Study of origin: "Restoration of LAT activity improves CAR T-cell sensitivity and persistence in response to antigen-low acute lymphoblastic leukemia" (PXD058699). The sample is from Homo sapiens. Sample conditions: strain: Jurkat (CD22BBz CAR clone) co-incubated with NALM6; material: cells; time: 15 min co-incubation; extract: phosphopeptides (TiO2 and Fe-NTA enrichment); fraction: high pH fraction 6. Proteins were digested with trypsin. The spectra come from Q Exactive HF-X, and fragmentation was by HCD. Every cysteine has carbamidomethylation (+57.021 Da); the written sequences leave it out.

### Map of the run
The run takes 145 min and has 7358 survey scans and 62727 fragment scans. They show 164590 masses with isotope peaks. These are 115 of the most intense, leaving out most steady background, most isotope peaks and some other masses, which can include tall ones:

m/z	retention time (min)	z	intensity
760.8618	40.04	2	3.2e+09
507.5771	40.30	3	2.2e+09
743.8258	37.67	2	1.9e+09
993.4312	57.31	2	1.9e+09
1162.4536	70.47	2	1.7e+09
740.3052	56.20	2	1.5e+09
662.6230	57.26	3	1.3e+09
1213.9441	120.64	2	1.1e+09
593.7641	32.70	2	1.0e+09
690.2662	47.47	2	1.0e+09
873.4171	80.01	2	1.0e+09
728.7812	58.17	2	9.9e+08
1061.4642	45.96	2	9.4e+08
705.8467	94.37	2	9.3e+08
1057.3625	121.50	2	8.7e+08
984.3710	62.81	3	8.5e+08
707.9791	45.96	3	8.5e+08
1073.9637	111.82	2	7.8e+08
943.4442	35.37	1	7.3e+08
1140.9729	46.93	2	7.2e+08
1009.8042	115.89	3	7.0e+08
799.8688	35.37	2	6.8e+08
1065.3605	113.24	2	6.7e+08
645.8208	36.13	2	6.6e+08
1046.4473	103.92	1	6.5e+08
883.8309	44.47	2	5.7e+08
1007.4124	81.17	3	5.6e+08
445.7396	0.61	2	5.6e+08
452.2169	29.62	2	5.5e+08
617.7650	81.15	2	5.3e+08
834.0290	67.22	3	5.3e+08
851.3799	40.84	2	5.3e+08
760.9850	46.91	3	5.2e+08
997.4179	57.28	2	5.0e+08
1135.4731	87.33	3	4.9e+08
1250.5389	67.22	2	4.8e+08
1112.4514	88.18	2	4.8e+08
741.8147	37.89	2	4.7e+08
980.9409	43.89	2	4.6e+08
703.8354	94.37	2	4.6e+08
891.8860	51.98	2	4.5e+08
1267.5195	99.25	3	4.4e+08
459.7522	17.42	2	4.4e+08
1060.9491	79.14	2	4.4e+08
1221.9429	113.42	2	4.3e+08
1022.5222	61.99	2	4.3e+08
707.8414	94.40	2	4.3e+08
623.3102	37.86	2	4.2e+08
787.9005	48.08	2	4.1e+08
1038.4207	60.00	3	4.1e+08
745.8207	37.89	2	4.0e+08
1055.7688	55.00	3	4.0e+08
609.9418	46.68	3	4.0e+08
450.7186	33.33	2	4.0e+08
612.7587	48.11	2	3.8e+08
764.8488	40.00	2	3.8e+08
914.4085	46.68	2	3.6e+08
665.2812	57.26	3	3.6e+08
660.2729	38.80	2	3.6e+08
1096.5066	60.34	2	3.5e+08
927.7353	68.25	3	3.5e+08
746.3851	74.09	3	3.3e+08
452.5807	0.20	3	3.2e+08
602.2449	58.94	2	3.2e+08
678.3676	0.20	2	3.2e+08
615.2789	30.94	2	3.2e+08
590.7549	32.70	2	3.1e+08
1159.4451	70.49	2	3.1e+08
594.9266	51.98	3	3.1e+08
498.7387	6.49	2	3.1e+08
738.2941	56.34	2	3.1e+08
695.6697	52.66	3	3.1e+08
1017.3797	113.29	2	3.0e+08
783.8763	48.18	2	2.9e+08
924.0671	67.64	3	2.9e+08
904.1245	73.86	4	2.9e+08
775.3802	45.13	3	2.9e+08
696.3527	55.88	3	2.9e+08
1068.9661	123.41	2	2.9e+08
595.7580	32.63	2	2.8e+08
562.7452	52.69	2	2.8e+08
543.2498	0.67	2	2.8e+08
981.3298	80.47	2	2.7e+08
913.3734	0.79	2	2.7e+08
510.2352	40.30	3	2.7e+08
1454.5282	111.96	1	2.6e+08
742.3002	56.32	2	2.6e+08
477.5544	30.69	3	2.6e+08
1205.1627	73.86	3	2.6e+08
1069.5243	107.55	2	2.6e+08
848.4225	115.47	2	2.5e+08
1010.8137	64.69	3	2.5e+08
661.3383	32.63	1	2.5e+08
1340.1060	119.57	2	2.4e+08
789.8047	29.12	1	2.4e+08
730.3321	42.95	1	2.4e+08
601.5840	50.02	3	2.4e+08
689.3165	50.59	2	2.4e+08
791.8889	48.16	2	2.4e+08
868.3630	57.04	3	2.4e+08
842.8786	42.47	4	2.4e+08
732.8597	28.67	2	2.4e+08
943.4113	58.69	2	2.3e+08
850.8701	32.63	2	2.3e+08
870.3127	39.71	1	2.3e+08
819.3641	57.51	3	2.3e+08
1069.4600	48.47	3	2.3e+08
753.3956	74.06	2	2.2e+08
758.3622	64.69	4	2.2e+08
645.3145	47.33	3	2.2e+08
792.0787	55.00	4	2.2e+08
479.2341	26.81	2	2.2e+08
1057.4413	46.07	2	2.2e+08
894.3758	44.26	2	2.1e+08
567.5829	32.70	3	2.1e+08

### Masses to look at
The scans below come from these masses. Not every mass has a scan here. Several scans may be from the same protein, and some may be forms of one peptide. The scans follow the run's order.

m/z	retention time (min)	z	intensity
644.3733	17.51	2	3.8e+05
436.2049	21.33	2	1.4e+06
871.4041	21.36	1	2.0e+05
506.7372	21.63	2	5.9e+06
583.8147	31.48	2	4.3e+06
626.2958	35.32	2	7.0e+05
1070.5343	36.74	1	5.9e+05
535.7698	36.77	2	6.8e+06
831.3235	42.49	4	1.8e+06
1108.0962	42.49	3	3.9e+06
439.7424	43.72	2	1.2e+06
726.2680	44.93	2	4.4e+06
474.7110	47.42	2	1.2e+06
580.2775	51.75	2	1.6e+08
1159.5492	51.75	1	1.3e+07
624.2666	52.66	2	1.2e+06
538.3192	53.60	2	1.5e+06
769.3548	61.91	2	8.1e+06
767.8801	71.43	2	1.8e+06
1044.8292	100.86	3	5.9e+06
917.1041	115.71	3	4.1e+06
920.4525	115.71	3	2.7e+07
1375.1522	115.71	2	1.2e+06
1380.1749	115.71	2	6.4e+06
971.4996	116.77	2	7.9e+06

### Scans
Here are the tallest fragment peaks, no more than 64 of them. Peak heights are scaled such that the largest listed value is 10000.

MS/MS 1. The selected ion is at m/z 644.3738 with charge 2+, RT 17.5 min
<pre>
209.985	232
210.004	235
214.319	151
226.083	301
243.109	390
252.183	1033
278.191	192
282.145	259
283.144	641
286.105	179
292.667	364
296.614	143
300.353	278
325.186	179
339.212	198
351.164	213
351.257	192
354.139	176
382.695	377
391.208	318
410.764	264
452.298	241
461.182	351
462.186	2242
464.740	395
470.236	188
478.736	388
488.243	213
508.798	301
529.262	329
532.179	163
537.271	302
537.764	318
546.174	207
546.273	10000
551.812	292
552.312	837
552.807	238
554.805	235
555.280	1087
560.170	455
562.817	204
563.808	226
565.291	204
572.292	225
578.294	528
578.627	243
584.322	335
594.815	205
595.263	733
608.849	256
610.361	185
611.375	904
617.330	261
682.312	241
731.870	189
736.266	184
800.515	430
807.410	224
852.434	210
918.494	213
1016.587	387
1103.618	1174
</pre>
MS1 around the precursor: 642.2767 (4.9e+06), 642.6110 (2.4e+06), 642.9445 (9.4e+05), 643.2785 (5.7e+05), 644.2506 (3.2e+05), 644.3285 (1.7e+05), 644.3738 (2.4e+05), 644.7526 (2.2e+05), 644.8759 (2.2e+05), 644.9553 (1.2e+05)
Labelled peaks:
- 252.18: y2
- 351.26: y3
- 611.38: y5
- 800.52: y7
- 1016.59: y9
- 508.80: y9^2
- 1103.62: y10
- 552.31: y10^2
- 608.85: y11^2
- 488.24: b5
Matches:
#1 ALSSEGK[Label:2H(4)]PYVTK[Label:2H(4)] | 99%

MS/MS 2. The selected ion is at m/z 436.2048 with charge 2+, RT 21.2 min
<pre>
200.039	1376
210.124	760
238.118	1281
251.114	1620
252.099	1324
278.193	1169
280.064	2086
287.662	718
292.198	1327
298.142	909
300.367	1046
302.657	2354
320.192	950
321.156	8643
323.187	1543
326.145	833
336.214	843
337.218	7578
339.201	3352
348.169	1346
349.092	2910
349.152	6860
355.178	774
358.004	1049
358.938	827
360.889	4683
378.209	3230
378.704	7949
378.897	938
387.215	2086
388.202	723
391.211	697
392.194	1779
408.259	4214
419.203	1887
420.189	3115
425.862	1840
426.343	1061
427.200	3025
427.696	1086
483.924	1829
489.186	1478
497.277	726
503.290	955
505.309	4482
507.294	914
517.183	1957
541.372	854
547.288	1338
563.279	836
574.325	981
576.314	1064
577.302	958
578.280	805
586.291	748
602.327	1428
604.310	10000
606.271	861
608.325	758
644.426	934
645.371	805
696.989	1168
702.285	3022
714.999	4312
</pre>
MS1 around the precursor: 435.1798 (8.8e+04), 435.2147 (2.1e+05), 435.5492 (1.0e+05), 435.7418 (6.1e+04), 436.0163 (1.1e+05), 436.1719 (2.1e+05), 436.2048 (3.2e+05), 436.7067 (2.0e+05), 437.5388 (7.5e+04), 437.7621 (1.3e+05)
Labelled peaks:
- 337.22: y2
- 408.26: y3
- 505.31: y4
- 320.19: y2-17
- 574.33: y5-98
- 645.37: y6-98
- 323.19: y6-98^2
- 349.09: b3-18
- 517.18: b5-18
- 387.22: parent-98^2
- 427.20: parent-18^2
- 427.70: parent-17^2
- 355.18: int(PAW)
Matches:
#1 QAS[Phospho]PAWK[Label:2H(4)] | 99%

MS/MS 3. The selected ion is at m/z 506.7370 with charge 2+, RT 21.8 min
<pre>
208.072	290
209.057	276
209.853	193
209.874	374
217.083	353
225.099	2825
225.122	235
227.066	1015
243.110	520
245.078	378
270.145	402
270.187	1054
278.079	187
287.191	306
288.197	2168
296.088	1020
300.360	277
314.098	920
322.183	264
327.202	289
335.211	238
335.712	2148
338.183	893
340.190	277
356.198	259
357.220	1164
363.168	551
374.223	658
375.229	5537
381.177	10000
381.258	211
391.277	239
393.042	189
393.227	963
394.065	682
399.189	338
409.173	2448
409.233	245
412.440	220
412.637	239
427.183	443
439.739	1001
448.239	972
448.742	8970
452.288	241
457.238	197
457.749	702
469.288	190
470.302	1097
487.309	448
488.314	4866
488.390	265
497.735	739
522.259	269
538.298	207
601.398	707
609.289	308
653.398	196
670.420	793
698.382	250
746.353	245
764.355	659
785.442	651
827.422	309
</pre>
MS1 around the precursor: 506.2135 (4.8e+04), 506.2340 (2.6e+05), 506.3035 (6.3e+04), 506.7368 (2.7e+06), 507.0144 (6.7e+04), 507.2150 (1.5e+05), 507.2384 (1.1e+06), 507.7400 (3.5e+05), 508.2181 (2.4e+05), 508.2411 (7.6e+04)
Labelled peaks:
- 288.20: y2
- 375.23: y3
- 488.31: y4
- 601.40: y5
- 245.08: b2
- 270.19: y2-18
- 357.22: y3-18
- 470.30: y4-18
- 670.42: y6-98
- 335.71: y6-98^2
- 785.44: y7-98
- 393.23: y7-98^2
- 227.07: b2-18
- 314.10: b3-98
- 394.07: b3-18
- 427.18: b4-98
- 764.36: b7-98
- 217.08: a2
- 457.75: parent-98^2
- 497.74: parent-18^2
- 338.18: int(LSH)
Matches:
#1 EDS[Phospho]LLSHK[Label:2H(4)] | 99%

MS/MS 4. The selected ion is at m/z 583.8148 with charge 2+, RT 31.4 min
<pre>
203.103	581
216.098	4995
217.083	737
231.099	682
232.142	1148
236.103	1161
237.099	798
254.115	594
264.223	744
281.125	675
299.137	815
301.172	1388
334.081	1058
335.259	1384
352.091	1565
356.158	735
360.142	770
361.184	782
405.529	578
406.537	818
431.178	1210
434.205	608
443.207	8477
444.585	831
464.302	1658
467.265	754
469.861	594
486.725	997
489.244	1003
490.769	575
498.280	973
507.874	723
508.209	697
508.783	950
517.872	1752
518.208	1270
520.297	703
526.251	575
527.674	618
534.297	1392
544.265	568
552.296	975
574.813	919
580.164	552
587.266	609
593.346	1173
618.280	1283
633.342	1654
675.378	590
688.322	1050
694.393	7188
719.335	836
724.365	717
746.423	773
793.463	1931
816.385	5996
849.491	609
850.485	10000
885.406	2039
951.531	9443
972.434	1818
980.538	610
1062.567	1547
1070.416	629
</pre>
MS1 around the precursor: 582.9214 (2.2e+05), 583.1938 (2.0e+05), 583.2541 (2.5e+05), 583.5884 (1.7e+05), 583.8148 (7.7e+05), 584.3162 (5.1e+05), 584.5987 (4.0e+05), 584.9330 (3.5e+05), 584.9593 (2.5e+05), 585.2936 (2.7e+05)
Labelled peaks:
- 264.22: y2
- 335.26: y3
- 464.30: y4
- 593.35: y5
- 694.39: y6
- 793.46: y7
- 850.49: y8
- 951.53: y9
- 216.10: b2
- 467.27: y9-18^2
- 299.14: b3-18
- 356.16: b4-18
- 574.81: parent-18^2
- 203.10: int(TT)
- 231.10: int(TE)
- 360.14: int(TEE)
- 431.18: int(TEEA)
Matches:
#1 NTTGVTEEALK[Label:2H(4)] | 99%

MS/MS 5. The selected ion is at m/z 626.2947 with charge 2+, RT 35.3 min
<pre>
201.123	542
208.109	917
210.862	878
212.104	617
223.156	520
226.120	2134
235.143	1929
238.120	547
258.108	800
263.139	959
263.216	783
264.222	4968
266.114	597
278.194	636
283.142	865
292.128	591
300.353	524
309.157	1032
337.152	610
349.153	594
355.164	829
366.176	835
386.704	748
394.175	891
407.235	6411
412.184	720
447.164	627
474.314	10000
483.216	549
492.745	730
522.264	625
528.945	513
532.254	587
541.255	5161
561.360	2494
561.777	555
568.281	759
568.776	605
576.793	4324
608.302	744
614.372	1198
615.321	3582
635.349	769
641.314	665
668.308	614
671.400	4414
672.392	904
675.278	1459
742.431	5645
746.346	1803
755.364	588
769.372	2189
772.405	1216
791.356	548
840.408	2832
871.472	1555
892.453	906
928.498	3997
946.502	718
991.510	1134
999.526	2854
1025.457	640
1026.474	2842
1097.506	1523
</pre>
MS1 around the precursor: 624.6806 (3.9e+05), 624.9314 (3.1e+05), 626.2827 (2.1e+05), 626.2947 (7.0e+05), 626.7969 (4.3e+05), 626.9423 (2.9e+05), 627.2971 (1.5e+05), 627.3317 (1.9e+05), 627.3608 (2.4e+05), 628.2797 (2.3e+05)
Labelled peaks:
- 474.31: y4
- 641.31: y5
- 769.37: y7
- 840.41: y8
- 1026.47: y10
- 1097.51: y11
- 226.12: b3
- 283.14: b4
- 412.18: b5
- 483.22: b6
- 614.37: y6-98
- 671.40: y7-98
- 742.43: y8-98
- 871.47: y9-98
- 928.50: y10-98
- 999.53: y11-98
- 208.11: b3-18
- 394.18: b5-18
- 258.11: int(AGE)
- 355.16: int(PAGE)
Matches:
#1 GPAGEAGAS[Phospho]PPVR[Label:13C(6)] | 99%

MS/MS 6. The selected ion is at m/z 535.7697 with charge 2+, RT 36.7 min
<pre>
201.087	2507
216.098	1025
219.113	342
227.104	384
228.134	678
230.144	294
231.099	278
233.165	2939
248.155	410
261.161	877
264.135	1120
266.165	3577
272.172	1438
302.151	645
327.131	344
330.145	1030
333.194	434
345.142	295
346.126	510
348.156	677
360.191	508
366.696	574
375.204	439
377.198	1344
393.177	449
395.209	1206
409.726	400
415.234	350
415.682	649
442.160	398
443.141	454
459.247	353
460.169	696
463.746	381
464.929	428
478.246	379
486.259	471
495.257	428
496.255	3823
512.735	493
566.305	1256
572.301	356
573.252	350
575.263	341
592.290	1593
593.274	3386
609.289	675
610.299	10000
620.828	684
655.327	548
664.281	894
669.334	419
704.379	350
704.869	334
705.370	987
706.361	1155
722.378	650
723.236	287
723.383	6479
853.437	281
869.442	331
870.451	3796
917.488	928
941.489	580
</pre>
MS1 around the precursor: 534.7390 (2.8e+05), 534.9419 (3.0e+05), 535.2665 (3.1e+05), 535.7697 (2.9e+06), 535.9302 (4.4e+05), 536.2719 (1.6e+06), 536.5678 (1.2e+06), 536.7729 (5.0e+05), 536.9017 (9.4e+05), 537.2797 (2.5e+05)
Labelled peaks:
- 266.17: y2
- 395.21: y3
- 496.26: y4
- 610.30: y5
- 723.38: y6
- 870.45: y7
- 941.49: y8
- 201.09: b2
- 348.16: b3
- 248.16: y2-18
- 377.20: y3-18
- 478.25: y4-18
- 592.29: y5-18
- 593.27: y5-17
- 705.37: y6-18
- 706.36: y6-17
- 330.15: b3-18
- 216.10: int(NT)
- 219.11: int(AF)
- 228.13: int(LN)
- 231.10: int(TE)
- 233.17: int(FL-28)
- 261.16: int(FL)
- 327.13: int(NTE-18)
- 345.14: int(NTE)
- 346.13: int(TED)
- 375.20: int(FLN)
- 460.17: int(NTED)
Matches:
#1 EAFLNTEDK[Label:2H(4)] | 99%

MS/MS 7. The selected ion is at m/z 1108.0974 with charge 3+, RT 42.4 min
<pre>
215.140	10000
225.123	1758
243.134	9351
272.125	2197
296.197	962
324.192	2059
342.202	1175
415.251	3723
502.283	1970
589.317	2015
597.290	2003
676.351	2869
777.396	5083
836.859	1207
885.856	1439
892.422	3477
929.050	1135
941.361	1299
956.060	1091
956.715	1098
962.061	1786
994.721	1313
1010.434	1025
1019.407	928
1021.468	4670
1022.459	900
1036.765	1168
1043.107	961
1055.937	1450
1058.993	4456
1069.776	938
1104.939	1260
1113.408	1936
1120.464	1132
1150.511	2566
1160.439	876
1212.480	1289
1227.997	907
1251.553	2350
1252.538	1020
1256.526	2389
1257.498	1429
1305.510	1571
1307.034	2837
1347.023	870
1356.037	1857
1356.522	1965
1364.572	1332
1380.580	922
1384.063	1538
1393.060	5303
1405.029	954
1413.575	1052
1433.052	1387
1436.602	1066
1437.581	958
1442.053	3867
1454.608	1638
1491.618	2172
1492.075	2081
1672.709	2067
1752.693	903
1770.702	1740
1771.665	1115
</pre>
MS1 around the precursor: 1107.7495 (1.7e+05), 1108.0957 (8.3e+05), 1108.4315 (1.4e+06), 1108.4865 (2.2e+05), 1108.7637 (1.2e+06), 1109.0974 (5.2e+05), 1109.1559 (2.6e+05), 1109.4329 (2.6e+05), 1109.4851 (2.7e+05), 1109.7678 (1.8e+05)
Labelled peaks:
- 415.25: y3
- 502.28: y4
- 589.32: y5
- 676.35: y6
- 777.40: y7
- 892.42: y8
- 1021.47: y9
- 1150.51: y10
- 1251.55: y11
- 1405.03: y25^2
- 243.13: b2
- 342.20: b3
- 1454.61: b14
- 1770.70: y16-98
- 885.86: y16-98^2
- 1104.94: y20-98^2
- 1305.51: y24-98^2
- 1356.04: y25-98^2
- 1442.05: y27-98^2
- 225.12: b2-18
- 324.19: b3-18
- 597.29: b6-18
- 1436.60: b14-18
- 1437.58: b14-17
- 215.14: a2
- 272.13: int(VGD)
Matches:
#1 ELVGDTGSQEGDHEPS[Phospho]GS[Phospho]ETEEDTSSSPHR[Label:13C(6)] | 98%

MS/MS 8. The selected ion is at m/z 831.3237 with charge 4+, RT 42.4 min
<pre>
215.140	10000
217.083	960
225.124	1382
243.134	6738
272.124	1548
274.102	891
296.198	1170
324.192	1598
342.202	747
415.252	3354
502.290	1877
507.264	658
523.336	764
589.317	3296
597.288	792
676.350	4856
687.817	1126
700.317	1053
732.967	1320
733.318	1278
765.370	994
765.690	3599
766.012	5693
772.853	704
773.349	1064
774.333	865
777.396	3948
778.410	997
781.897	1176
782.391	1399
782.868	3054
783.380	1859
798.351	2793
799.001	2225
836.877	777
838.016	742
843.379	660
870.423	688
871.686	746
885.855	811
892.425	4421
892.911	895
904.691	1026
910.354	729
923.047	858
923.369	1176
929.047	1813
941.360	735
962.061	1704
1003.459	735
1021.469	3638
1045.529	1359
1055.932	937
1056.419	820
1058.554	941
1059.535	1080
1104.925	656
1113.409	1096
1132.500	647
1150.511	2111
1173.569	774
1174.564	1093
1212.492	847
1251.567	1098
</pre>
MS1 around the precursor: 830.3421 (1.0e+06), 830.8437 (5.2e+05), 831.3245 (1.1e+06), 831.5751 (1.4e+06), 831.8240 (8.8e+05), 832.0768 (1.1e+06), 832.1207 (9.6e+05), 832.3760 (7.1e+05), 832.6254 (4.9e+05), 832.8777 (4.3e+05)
The same neutral mass as scan 7, at another charge and at about the same time. The peaks in common include scan 7's y4, y5, y6, y7, y8, y9, y10 and y11.
Labelled peaks:
- 415.25: y3
- 502.29: y4
- 589.32: y5
- 676.35: y6
- 777.40: y7
- 892.43: y8
- 1021.47: y9
- 1150.51: y10
- 1251.57: y11
- 243.13: b2
- 342.20: b3
- 1003.46: y9-18
- 1132.50: y10-18
- 885.86: y16-98^2
- 1104.93: y20-98^2
- 225.12: b2-18
- 324.19: b3-18
- 597.29: b6-18
- 215.14: a2
- 217.08: int(DT)
- 272.12: int(VGD)
- 274.10: int(GDT)
Matches:
#1 ELVGDTGSQEGDHEPS[Phospho]GS[Phospho]ETEEDTSSSPHR[Label:13C(6)] | 70%
#2 ELVGDTGS[Phospho]QEGDHEPS[Phospho]GSETEEDTSSSPHR[Label:13C(6)] | 5%

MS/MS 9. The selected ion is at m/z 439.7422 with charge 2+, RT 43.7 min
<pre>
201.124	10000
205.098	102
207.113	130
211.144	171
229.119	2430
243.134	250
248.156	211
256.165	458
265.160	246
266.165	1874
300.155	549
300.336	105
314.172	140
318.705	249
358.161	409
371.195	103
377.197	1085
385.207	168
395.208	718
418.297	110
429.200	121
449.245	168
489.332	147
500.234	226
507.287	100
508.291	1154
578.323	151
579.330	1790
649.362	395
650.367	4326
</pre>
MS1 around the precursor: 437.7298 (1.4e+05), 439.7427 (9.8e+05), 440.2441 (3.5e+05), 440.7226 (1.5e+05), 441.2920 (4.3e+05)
Labelled peaks:
- 266.17: y2
- 395.21: y3
- 508.29: y4
- 579.33: y5
- 650.37: y6
- 229.12: b2
- 300.16: b3
- 371.20: b4
- 248.16: y2-18
- 377.20: y3-18
- 201.12: a2
- 243.13: int(LE)
- 256.17: int(LAA)
- 314.17: int(ALE)
- 358.16: int(LED)
- 385.21: int(AALE)
- 429.20: int(ALED)
Matches:
#1 DLAALEDK[Label:2H(4)] | 99%

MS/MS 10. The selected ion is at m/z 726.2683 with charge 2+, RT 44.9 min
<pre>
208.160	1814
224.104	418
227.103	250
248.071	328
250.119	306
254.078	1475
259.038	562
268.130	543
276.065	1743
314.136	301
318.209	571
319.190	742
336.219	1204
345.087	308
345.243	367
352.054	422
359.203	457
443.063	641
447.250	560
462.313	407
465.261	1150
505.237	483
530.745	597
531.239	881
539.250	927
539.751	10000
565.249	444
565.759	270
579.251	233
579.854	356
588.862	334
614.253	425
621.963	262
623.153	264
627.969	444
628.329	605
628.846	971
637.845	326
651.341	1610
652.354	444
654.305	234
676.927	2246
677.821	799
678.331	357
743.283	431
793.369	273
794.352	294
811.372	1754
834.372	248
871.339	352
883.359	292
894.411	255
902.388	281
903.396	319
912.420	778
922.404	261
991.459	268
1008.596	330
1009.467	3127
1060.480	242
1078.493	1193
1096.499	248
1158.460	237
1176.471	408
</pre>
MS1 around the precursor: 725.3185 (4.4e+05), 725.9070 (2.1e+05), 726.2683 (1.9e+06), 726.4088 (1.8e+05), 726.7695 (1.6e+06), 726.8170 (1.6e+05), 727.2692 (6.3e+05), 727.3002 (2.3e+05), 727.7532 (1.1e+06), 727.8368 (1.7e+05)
Labelled peaks:
- 208.16: y2
- 336.22: y3
- 465.26: y4
- 651.34: y5
- 811.37: y6
- 912.42: y7
- 1009.47: y8
- 505.24: y8^2
- 1176.47: y9
- 276.07: b2
- 443.06: b3
- 318.21: y3-18
- 319.19: y3-17
- 447.25: y4-18
- 793.37: y6-18
- 794.35: y6-17
- 894.41: y7-18
- 991.46: y8-18
- 1078.49: y9-98
- 1158.46: y9-18
- 539.75: y9-98^2
- 345.09: b3-98
- 623.15: b5-18
- 248.07: a2
Matches:
#1 DCS[Phospho]PTCWEQGK[Label:2H(4)] | 99%

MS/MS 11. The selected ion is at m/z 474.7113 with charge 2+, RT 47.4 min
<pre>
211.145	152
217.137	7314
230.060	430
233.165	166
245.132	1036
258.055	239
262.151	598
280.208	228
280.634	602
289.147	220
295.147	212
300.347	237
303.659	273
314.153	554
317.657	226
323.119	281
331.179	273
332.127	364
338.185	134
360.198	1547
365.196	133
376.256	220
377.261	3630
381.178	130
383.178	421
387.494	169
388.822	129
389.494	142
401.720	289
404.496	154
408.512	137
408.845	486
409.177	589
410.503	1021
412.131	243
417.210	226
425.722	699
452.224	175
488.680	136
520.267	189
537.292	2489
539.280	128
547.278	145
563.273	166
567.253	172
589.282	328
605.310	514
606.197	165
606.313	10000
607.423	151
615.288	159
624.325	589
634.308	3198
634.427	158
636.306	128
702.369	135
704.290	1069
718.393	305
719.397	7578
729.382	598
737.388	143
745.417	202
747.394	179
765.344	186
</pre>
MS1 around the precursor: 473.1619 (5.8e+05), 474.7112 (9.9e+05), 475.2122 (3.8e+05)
Labelled peaks:
- 280.21: y2
- 377.26: y3
- 537.29: y4
- 704.29: y5
- 245.13: b2
- 412.13: b3
- 520.27: y4-17
- 606.31: y5-98
- 303.66: y5-98^2
- 719.40: y6-98
- 314.15: b3-98
- 217.14: a2
- 425.72: parent-98^2
Matches:
#1 MLS[Phospho]CPVR[Label:13C(6)] | 99%

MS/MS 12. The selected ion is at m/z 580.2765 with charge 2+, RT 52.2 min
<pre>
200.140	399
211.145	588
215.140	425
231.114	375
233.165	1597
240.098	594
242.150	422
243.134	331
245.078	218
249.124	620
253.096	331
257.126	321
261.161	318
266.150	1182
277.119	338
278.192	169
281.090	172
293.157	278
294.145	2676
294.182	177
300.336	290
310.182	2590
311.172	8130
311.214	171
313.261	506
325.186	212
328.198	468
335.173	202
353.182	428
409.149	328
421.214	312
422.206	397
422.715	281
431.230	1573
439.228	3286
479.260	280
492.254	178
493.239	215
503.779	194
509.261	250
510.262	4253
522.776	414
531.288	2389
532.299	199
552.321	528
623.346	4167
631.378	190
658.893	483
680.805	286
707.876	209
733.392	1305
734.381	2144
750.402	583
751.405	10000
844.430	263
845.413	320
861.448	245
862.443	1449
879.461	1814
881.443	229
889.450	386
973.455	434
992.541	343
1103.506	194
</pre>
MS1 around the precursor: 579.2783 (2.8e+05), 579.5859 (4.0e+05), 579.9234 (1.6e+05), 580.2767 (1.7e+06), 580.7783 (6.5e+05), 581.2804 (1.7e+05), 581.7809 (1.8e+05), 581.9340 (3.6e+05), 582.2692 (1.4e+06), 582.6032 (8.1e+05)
Labelled peaks:
- 310.18: y2
- 439.23: y3
- 510.26: y4
- 623.35: y5
- 751.41: y6
- 879.46: y7
- 992.54: y8
- 281.09: b2
- 409.15: b3
- 293.16: y2-17
- 421.21: y3-18
- 492.25: y4-18
- 493.24: y4-17
- 733.39: y6-18
- 734.38: y6-17
- 861.45: y7-18
- 862.44: y7-17
- 431.23: y7-18^2
- 311.17: b3-98
- 881.44: b8-98
- 253.10: a2
- 531.29: parent-98^2
- 242.15: int(LQ)
- 257.13: int(QQ)
Matches:
#1 S[Phospho]LQQLAEER[Label:13C(6)] | 99%

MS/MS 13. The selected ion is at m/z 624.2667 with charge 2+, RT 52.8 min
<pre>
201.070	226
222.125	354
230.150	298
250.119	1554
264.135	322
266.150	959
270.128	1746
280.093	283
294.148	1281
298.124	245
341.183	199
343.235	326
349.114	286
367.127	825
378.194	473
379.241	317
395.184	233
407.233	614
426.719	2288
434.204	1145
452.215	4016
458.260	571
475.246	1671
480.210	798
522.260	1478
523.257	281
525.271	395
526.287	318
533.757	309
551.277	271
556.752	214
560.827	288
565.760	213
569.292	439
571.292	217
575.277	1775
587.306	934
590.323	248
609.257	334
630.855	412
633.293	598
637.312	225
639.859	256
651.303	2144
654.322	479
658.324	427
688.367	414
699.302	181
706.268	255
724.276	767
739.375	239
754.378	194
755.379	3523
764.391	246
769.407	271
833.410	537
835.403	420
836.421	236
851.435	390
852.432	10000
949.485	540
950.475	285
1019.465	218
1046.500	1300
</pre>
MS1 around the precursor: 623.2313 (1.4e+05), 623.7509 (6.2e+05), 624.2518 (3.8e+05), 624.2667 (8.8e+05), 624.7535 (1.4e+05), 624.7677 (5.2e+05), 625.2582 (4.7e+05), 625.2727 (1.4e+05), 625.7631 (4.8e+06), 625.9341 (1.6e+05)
Labelled peaks:
- 571.29: y5
- 658.32: y6
- 755.38: y7
- 378.19: y7^2
- 852.43: y8
- 426.72: y8^2
- 949.49: y9
- 475.25: y9^2
- 835.40: y8-17
- 201.07: b2-98
- 298.12: b3-98
- 575.28: parent-98^2
Matches:
#1 MS[Phospho]PPPSGFGER[Label:13C(6)] | 99%

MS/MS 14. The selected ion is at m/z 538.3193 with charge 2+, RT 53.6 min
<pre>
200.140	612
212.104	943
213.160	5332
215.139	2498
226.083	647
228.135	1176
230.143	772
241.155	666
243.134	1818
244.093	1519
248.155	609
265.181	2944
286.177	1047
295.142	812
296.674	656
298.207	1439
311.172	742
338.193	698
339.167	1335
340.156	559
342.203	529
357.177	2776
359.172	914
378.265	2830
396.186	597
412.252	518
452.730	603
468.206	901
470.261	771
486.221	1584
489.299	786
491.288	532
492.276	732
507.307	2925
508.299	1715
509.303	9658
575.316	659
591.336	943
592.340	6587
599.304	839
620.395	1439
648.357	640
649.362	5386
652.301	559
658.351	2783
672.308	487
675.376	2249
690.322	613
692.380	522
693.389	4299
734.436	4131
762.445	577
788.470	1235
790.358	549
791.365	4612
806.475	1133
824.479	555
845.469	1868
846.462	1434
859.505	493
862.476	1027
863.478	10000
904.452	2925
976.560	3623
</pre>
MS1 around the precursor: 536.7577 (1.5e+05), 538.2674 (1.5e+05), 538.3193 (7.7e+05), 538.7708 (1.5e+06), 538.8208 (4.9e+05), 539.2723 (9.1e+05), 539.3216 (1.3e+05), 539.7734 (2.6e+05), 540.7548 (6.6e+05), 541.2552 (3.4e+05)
Labelled peaks:
- 265.18: y2
- 378.27: y3
- 507.31: y4
- 620.40: y5
- 734.44: y6
- 863.48: y7
- 976.56: y8
- 213.16: b2
- 342.20: b3
- 248.16: y2-17
- 489.30: y4-18
- 845.47: y7-18
- 339.17: int(LEN-18)
- 357.18: int(LEN)
- 470.26: int(LENI)
- 486.22: int(ENIE)
Matches:
#1 VLENIELNK[Label:2H(4)] | 99%

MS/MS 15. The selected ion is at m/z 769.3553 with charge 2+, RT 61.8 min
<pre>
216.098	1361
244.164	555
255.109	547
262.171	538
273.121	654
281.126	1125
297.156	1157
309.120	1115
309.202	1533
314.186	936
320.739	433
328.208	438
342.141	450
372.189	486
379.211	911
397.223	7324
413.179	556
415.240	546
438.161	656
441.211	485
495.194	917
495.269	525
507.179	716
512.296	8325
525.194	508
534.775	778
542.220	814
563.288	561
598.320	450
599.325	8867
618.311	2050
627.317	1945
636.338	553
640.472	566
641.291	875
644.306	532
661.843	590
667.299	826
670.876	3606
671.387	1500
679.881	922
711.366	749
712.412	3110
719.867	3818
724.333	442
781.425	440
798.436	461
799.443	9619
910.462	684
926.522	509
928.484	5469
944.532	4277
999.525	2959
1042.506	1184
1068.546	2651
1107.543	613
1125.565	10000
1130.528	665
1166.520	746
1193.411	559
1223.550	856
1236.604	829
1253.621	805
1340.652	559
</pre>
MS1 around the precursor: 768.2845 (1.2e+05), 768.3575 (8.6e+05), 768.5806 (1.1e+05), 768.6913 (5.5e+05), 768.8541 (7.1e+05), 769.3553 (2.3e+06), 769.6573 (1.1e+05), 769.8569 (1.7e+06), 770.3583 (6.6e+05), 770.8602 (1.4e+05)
Labelled peaks:
- 328.21: y2
- 415.24: y3
- 512.30: y4
- 599.33: y5
- 712.41: y6
- 799.44: y7
- 928.48: y8
- 999.53: y9
- 1166.52: y10
- 1223.55: y11
- 372.19: b4
- 495.27: y4-17
- 781.43: y7-18
- 1068.55: y10-98
- 534.78: y10-98^2
- 1125.57: y11-98
- 563.29: y11-98^2
- 1253.62: y12-98
- 627.32: y12-98^2
- 667.30: y12-18^2
- 1340.65: y13-98
- 297.16: b3-18
- 441.21: b5-98
- 641.29: b7-98
- 216.10: int(SQ)
- 255.11: int(SQG-18)
- 273.12: int(SQG)
Matches:
#1 VSQGS[Phospho]AESLSPSFR[Label:13C(6)] | 99%

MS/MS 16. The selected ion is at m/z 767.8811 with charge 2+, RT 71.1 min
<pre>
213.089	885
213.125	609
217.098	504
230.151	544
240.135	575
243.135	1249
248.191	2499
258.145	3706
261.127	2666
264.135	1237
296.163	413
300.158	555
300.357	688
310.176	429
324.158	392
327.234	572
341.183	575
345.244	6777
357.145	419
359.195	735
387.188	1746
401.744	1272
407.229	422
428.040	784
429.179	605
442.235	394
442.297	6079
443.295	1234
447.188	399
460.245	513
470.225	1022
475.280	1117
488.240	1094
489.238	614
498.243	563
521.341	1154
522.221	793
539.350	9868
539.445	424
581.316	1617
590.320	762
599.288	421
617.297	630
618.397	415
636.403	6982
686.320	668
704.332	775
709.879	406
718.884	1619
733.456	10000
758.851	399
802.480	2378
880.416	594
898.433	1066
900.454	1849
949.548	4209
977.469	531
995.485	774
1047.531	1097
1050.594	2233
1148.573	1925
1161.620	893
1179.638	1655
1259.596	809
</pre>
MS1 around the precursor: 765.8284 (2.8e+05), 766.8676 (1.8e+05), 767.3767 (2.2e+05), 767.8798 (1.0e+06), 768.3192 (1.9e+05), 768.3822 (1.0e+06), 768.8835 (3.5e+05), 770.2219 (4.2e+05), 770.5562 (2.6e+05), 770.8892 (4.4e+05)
Labelled peaks:
- 248.19: y2
- 345.24: y3
- 442.30: y4
- 539.35: y5
- 636.40: y6
- 733.46: y7
- 900.45: y8
- 1047.53: y9
- 1148.57: y10
- 258.15: b3
- 387.19: b4
- 488.24: b5
- 327.23: y3-18
- 802.48: y8-98
- 401.74: y8-98^2
- 949.55: y9-98
- 475.28: y9-98^2
- 1050.59: y10-98
- 1179.64: y11-98
- 1259.60: y11-18
- 590.32: y11-98^2
- 240.14: b3-18
- 470.23: b5-18
- 617.30: b6-18
- 704.33: b7-98
- 898.43: b9-98
- 995.49: b10-98
- 230.15: a3
- 359.20: a4
- 718.88: parent-98^2
- 243.14: int(IE)
- 300.16: int(GIE)
Matches:
#1 SGIETFS[Phospho]PPPPPPK[Label:2H(4)] | 99%

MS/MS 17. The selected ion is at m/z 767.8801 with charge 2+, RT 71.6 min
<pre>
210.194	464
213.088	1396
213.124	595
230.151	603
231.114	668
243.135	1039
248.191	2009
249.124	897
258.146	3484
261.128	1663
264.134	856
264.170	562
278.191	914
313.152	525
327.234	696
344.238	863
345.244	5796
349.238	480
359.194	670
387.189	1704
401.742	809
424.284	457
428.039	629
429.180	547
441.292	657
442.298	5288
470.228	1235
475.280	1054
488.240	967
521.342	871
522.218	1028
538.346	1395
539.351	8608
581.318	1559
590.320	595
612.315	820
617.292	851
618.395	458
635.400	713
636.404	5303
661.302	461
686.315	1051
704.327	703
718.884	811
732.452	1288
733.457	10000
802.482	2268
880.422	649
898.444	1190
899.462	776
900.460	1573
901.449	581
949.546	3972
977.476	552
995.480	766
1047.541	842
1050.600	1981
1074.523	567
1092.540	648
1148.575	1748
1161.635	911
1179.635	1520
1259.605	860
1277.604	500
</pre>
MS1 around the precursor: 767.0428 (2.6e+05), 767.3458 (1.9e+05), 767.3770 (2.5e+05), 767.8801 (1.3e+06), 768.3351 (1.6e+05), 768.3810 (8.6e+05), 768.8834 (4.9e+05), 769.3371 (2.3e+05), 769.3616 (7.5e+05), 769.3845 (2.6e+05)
Same precursor as scan 16 and at about the same time. Recurring here: that scan's y2, y3, y4, y5, y6, y7, y8 and y10.
Labelled peaks:
- 248.19: y2
- 345.24: y3
- 442.30: y4
- 539.35: y5
- 636.40: y6
- 733.46: y7
- 900.46: y8
- 1148.58: y10
- 258.15: b3
- 387.19: b4
- 488.24: b5
- 327.23: y3-18
- 424.28: y4-18
- 802.48: y8-98
- 401.74: y8-98^2
- 949.55: y9-98
- 475.28: y9-98^2
- 1050.60: y10-98
- 1179.64: y11-98
- 1259.61: y11-18
- 590.32: y11-98^2
- 470.23: b5-18
- 617.29: b6-18
- 704.33: b7-98
- 995.48: b10-98
- 1092.54: b11-98
- 230.15: a3
- 359.19: a4
- 231.11: int(TF-18)
- 243.14: int(IE)
- 249.12: int(TF)
Matches:
#1 SGIETFS[Phospho]PPPPPPK[Label:2H(4)] | 99%

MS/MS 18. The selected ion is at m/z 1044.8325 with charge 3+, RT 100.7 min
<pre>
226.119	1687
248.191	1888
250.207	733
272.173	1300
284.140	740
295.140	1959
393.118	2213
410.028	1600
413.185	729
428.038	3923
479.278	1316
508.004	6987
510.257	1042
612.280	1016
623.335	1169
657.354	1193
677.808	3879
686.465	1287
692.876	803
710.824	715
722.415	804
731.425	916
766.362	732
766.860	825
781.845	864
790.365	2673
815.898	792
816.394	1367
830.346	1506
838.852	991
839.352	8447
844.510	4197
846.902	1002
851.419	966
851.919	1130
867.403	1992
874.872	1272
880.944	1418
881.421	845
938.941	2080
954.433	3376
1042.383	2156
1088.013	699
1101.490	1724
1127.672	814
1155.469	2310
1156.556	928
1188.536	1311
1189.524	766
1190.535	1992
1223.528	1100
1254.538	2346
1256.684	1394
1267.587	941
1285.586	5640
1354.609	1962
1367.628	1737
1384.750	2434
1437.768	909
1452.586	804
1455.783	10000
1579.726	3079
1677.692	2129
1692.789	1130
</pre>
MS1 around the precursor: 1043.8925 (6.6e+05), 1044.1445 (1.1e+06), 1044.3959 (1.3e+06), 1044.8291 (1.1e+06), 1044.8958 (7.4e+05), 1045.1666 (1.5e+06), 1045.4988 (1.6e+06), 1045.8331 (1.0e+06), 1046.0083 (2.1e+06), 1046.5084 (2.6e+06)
Labelled peaks:
- 248.19: y2
- 479.28: y5
- 867.40: y9
- 954.43: y10
- 1188.54: y12
- 1285.59: y13
- 1452.59: y14
- 1677.69: y16
- 839.35: y16^2
- 874.87: y17^2
- 731.43: b7
- 844.51: b8
- 1256.68: b11
- 657.35: b12^2
- 1384.75: b13
- 692.88: b13^2
- 1455.78: b14
- 1267.59: y13-18
- 1354.61: y14-98
- 677.81: y14-98^2
- 1579.73: y16-98
- 790.37: y16-98^2
- 830.35: y16-18^2
- 1437.77: b14-18
- 226.12: int(PQ)
- 284.14: int(PW)
- 393.12: int(PQS[Phospho])
- 413.19: int(PWE)
- 612.28: int(PWEGAA)
Matches:
#1 K[Label:2H(4)]PSLVSDLPWEGAAPQS[Phospho]PSFSGSEDSGSPK[Label:2H(4)] | 99%

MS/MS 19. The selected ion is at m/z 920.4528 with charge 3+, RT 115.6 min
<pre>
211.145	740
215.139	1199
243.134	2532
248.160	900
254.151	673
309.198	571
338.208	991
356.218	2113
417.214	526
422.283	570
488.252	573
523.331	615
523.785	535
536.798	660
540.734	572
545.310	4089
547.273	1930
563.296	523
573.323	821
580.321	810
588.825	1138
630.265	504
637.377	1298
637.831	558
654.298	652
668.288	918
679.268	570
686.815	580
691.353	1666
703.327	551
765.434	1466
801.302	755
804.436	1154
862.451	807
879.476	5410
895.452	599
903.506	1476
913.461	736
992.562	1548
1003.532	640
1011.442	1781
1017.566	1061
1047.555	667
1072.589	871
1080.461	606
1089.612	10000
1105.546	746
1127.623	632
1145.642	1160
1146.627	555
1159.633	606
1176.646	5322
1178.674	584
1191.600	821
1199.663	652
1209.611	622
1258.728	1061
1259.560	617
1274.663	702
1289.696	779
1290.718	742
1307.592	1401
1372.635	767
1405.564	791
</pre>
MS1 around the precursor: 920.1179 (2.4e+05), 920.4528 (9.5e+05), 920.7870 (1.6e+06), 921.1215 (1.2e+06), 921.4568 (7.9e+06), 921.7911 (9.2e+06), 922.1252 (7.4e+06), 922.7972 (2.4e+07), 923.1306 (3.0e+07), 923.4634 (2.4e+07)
Labelled peaks:
- 309.20: y2
- 422.28: y3
- 523.33: y4
- 637.38: y5
- 765.43: y6
- 879.48: y7
- 992.56: y8
- 1089.61: y9
- 545.31: y9^2
- 1176.65: y10
- 588.83: y10^2
- 679.27: b11^2
- 862.45: y7-17
- 1072.59: y9-17
- 536.80: y9-17^2
- 254.15: b3-98
- 417.21: b4-98
- 488.25: b5-98
- 1259.56: b11-98
- 1372.64: b12-98
- 211.15: int(PI)
- 215.14: int(TL)
Matches:
#1 ALS[Phospho]YAS[Phospho]LDK[Label:2H(4)]EDLLSPINQNTLQR[Label:13C(6)] | 99%

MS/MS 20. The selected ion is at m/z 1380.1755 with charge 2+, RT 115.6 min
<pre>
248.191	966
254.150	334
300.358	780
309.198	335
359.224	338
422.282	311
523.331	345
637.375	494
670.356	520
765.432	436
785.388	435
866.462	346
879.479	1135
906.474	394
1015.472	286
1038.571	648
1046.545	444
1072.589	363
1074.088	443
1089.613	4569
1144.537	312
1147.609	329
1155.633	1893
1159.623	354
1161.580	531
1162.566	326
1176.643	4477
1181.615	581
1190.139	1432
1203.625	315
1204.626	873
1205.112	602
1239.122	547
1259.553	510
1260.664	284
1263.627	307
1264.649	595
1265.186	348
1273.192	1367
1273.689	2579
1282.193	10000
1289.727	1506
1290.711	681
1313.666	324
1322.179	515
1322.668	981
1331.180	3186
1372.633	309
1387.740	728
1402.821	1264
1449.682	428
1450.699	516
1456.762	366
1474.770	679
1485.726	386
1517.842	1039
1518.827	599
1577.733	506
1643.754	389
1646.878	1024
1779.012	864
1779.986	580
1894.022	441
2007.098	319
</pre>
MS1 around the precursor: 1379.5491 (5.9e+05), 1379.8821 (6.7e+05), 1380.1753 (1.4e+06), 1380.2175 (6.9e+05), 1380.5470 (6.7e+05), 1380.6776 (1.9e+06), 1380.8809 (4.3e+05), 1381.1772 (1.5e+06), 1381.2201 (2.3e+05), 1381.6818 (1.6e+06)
Same neutral mass as scan 19, at another charge and at about the same time. Shared peaks include scan 19's y2, y3, y4, y5, y6, y7, y9 and y10.
Labelled peaks:
- 309.20: y2
- 422.28: y3
- 523.33: y4
- 637.38: y5
- 765.43: y6
- 879.48: y7
- 1089.61: y9
- 1176.64: y10
- 1289.73: y11
- 1402.82: y12
- 1517.84: y13
- 1646.88: y14
- 1779.01: y15
- 1894.02: y16
- 2007.10: y17
- 1204.63: y20^2
- 1072.59: y9-17
- 1159.62: y10-17
- 1038.57: y18-98^2
- 1074.09: y19-98^2
- 1155.63: y20-98^2
- 1239.12: y21-98^2
- 254.15: b3-98
- 1015.47: b9-98
- 1144.54: b10-98
- 1259.55: b11-98
- 1372.63: b12-98
- 1485.73: b13-98
- 1331.18: parent-98^2
Matches:
#1 ALS[Phospho]YAS[Phospho]LDK[Label:2H(4)]EDLLSPINQNTLQR[Label:13C(6)] | 95%

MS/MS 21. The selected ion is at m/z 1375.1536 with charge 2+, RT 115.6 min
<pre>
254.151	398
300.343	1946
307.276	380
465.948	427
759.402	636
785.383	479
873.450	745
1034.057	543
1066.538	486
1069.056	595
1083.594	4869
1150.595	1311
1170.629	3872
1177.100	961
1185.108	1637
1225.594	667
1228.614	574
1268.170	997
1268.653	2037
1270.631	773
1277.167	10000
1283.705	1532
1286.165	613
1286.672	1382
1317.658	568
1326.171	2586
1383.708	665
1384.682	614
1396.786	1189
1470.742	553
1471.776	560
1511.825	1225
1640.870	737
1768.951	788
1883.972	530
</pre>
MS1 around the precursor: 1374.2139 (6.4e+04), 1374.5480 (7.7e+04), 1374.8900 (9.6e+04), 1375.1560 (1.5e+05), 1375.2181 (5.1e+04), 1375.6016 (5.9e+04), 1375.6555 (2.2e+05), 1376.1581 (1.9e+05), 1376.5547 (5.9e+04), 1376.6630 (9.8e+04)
Labelled peaks:
- 759.40: y6
- 873.45: y7
- 1083.59: y9
- 1170.63: y10
- 1283.71: y11
- 1396.79: y12
- 1511.83: y13
- 1640.87: y14
- 1768.95: y15
- 1883.97: y16
- 1069.06: y19-98^2
- 1150.60: y20-98^2
- 254.15: b3-98
- 1326.17: parent-98^2
Matches:
#1 ALS[Phospho]YAS[Phospho]LDKEDLLSPINQNTLQR | 90%

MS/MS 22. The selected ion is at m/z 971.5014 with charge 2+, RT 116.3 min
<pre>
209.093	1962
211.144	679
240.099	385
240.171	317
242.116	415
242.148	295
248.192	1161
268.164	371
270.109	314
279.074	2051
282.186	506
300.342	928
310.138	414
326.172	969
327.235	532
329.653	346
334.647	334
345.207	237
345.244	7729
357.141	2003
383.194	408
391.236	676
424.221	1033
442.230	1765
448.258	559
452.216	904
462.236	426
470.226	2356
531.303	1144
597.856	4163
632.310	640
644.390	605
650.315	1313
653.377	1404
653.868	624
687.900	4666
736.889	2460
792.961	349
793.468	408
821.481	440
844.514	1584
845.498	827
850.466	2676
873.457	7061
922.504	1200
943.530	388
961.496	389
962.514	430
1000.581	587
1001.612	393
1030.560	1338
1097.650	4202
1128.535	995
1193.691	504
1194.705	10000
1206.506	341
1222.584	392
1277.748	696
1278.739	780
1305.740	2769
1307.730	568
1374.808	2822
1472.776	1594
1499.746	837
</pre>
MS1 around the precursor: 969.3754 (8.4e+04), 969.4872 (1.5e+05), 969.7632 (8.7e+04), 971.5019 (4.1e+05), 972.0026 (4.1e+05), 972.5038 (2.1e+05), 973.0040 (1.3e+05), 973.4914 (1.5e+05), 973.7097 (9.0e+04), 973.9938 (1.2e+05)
Labelled peaks:
- 248.19: y2
- 345.24: y3
- 531.30: y5
- 644.39: y6
- 844.51: y8
- 1097.65: y11
- 1194.71: y12
- 597.86: y12^2
- 1472.78: y14
- 736.89: y14^2
- 357.14: b4
- 470.23: b5
- 327.24: y3-18
- 1277.75: y13-98
- 1374.81: y14-98
- 687.90: y14-98^2
- 792.96: y16-98^2
- 821.48: y17-98^2
- 452.22: b5-18
- 650.32: b7-98
- 442.23: a5
- 922.50: parent-98^2
- 211.14: int(PL)
- 242.12: int(SGP)
- 268.16: int(GPL)
- 279.07: int(PT[Phospho])
- 793.47: y16-98^2 isotope
Matches:
#1 DSGPLPT[Phospho]PPGVSLLGEPPK[Label:2H(4)] | 99%

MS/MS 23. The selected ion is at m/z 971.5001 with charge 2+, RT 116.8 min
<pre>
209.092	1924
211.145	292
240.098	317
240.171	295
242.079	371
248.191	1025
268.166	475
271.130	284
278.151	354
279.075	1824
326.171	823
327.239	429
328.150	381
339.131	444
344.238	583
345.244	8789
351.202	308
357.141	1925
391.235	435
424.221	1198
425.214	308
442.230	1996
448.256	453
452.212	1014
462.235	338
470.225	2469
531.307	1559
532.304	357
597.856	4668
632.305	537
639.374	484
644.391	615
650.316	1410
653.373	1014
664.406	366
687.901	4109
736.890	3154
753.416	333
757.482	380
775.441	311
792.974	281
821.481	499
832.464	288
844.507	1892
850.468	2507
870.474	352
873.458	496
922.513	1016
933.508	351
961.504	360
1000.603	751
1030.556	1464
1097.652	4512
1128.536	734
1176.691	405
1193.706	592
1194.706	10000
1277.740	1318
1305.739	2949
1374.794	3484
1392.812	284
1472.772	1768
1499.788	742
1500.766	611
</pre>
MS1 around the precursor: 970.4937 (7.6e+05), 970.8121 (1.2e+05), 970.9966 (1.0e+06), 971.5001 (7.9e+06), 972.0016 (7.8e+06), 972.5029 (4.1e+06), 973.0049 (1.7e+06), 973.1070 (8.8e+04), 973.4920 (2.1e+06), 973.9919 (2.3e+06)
Same precursor as scan 22 and at about the same time. The peaks in common include that scan's y5, y6, y8, y11, y12, y12^2, y14 and y14^2.
Labelled peaks:
- 248.19: y2
- 345.24: y3
- 531.31: y5
- 644.39: y6
- 757.48: y7
- 844.51: y8
- 1000.60: y10
- 1097.65: y11
- 1194.71: y12
- 597.86: y12^2
- 1472.77: y14
- 736.89: y14^2
- 870.47: y17^2
- 357.14: b4
- 470.23: b5
- 1176.69: y12-18
- 1277.74: y13-98
- 639.37: y13-98^2
- 1374.79: y14-98
- 687.90: y14-98^2
- 792.97: y16-98^2
- 821.48: y17-98^2
- 242.08: b3-18
- 339.13: b4-18
- 452.21: b5-18
- 650.32: b7-98
- 1499.79: b16-98
- 442.23: a5
- 922.51: parent-98^2
- 211.15: int(PL)
- 268.17: int(GPL)
- 279.08: int(PT[Phospho])
- 351.20: int(PPGV)
Matches:
#1 DSGPLPT[Phospho]PPGVSLLGEPPK[Label:2H(4)] | 99%

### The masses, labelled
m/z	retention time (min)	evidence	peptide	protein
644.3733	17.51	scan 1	ALSSEGK[Label:2H(4)]PYVTK[Label:2H(4)]	SPTAN1
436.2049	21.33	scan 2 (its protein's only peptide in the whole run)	QAS[Phospho]PAWK[Label:2H(4)]	MEA1 (rests on one peptide)
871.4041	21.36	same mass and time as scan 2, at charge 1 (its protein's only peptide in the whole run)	QAS[Phospho]PAWK[Label:2H(4)]	MEA1 (rests on one peptide)
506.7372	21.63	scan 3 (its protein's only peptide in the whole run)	EDS[Phospho]LLSHK[Label:2H(4)]	EPB41L5 (rests on one peptide)
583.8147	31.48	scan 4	NTTGVTEEALK[Label:2H(4)]	SPTAN1
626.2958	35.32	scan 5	GPAGEAGAS[Phospho]PPVR[Label:13C(6)]	SNTB2
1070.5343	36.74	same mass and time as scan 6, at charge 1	EAFLNTEDK[Label:2H(4)]	SPTAN1
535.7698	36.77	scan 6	EAFLNTEDK[Label:2H(4)]	SPTAN1
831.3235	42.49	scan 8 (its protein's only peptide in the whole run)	ELVGDTGSQEGDHEPS[Phospho]GS[Phospho]ETEEDTSSSPHR[Label:13C(6)] (uncertain)	SMIM13, if the peptide is right (rests on one peptide)
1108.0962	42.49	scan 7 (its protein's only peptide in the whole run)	ELVGDTGSQEGDHEPS[Phospho]GS[Phospho]ETEEDTSSSPHR[Label:13C(6)]	SMIM13 (rests on one peptide)
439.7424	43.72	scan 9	DLAALEDK[Label:2H(4)]	SPTAN1
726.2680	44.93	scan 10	DCS[Phospho]PTCWEQGK[Label:2H(4)]	PRAG1
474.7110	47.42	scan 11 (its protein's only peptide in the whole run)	MLS[Phospho]CPVR[Label:13C(6)]	RUSC2 (rests on one peptide)
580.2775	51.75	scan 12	S[Phospho]LQQLAEER[Label:13C(6)]	SPTAN1
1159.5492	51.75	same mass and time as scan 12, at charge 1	S[Phospho]LQQLAEER[Label:13C(6)]	SPTAN1
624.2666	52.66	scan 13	MS[Phospho]PPPSGFGER[Label:13C(6)]	RAVER1
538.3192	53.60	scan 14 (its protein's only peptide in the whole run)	VLENIELNK[Label:2H(4)]	EIF3L (rests on one peptide)
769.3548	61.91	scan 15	VSQGS[Phospho]AESLSPSFR[Label:13C(6)]	PRAG1
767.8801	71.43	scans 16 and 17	SGIETFS[Phospho]PPPPPPK[Label:2H(4)]	PRAG1
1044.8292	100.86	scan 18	K[Label:2H(4)]PSLVSDLPWEGAAPQS[Phospho]PSFSGSEDSGSPK[Label:2H(4)]	SNTB2
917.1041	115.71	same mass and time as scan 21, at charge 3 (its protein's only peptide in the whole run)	ALS[Phospho]YAS[Phospho]LDKEDLLSPINQNTLQR	RICTOR (rests on one peptide)
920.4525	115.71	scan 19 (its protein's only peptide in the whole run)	ALS[Phospho]YAS[Phospho]LDK[Label:2H(4)]EDLLSPINQNTLQR[Label:13C(6)]	RICTOR (rests on one peptide)
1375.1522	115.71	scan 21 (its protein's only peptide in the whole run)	ALS[Phospho]YAS[Phospho]LDKEDLLSPINQNTLQR	RICTOR (rests on one peptide)
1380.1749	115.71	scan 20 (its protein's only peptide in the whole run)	ALS[Phospho]YAS[Phospho]LDK[Label:2H(4)]EDLLSPINQNTLQR[Label:13C(6)]	RICTOR (rests on one peptide)
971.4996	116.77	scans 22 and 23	DSGPLPT[Phospho]PPGVSLLGEPPK[Label:2H(4)]	RAVER1

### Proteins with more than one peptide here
- Scans 1, 4, 6, 9 and 12: 5 peptides of Spectrin alpha chain, non-erythrocytic 1 (SPTAN1, Q13813). These scans cover residues 303-310, 1217-1225, 1465-1473, 2316-2326 and 2415-2426 of its 2472 residues.
- Scans 5 and 18: 2 peptides of Beta-2-syntrophin (SNTB2, Q13425). These scans cover residues 102-114 and 206-235 of its 540 residues.
- Scans 10, 15, 16 and 17: 3 peptides of Inactive tyrosine-protein kinase PRAG1 (PRAG1, Q86YV5). These scans cover residues 283-293, 706-719 and 736-749 of its 1406 residues.
- Scans 13, 22 and 23: 2 peptides of Isoform 2 of Ribonucleoprotein PTB-binding 1 (RAVER1, Q8IY67-2). These scans cover residues 482-500 and 616-626 of its 739 residues.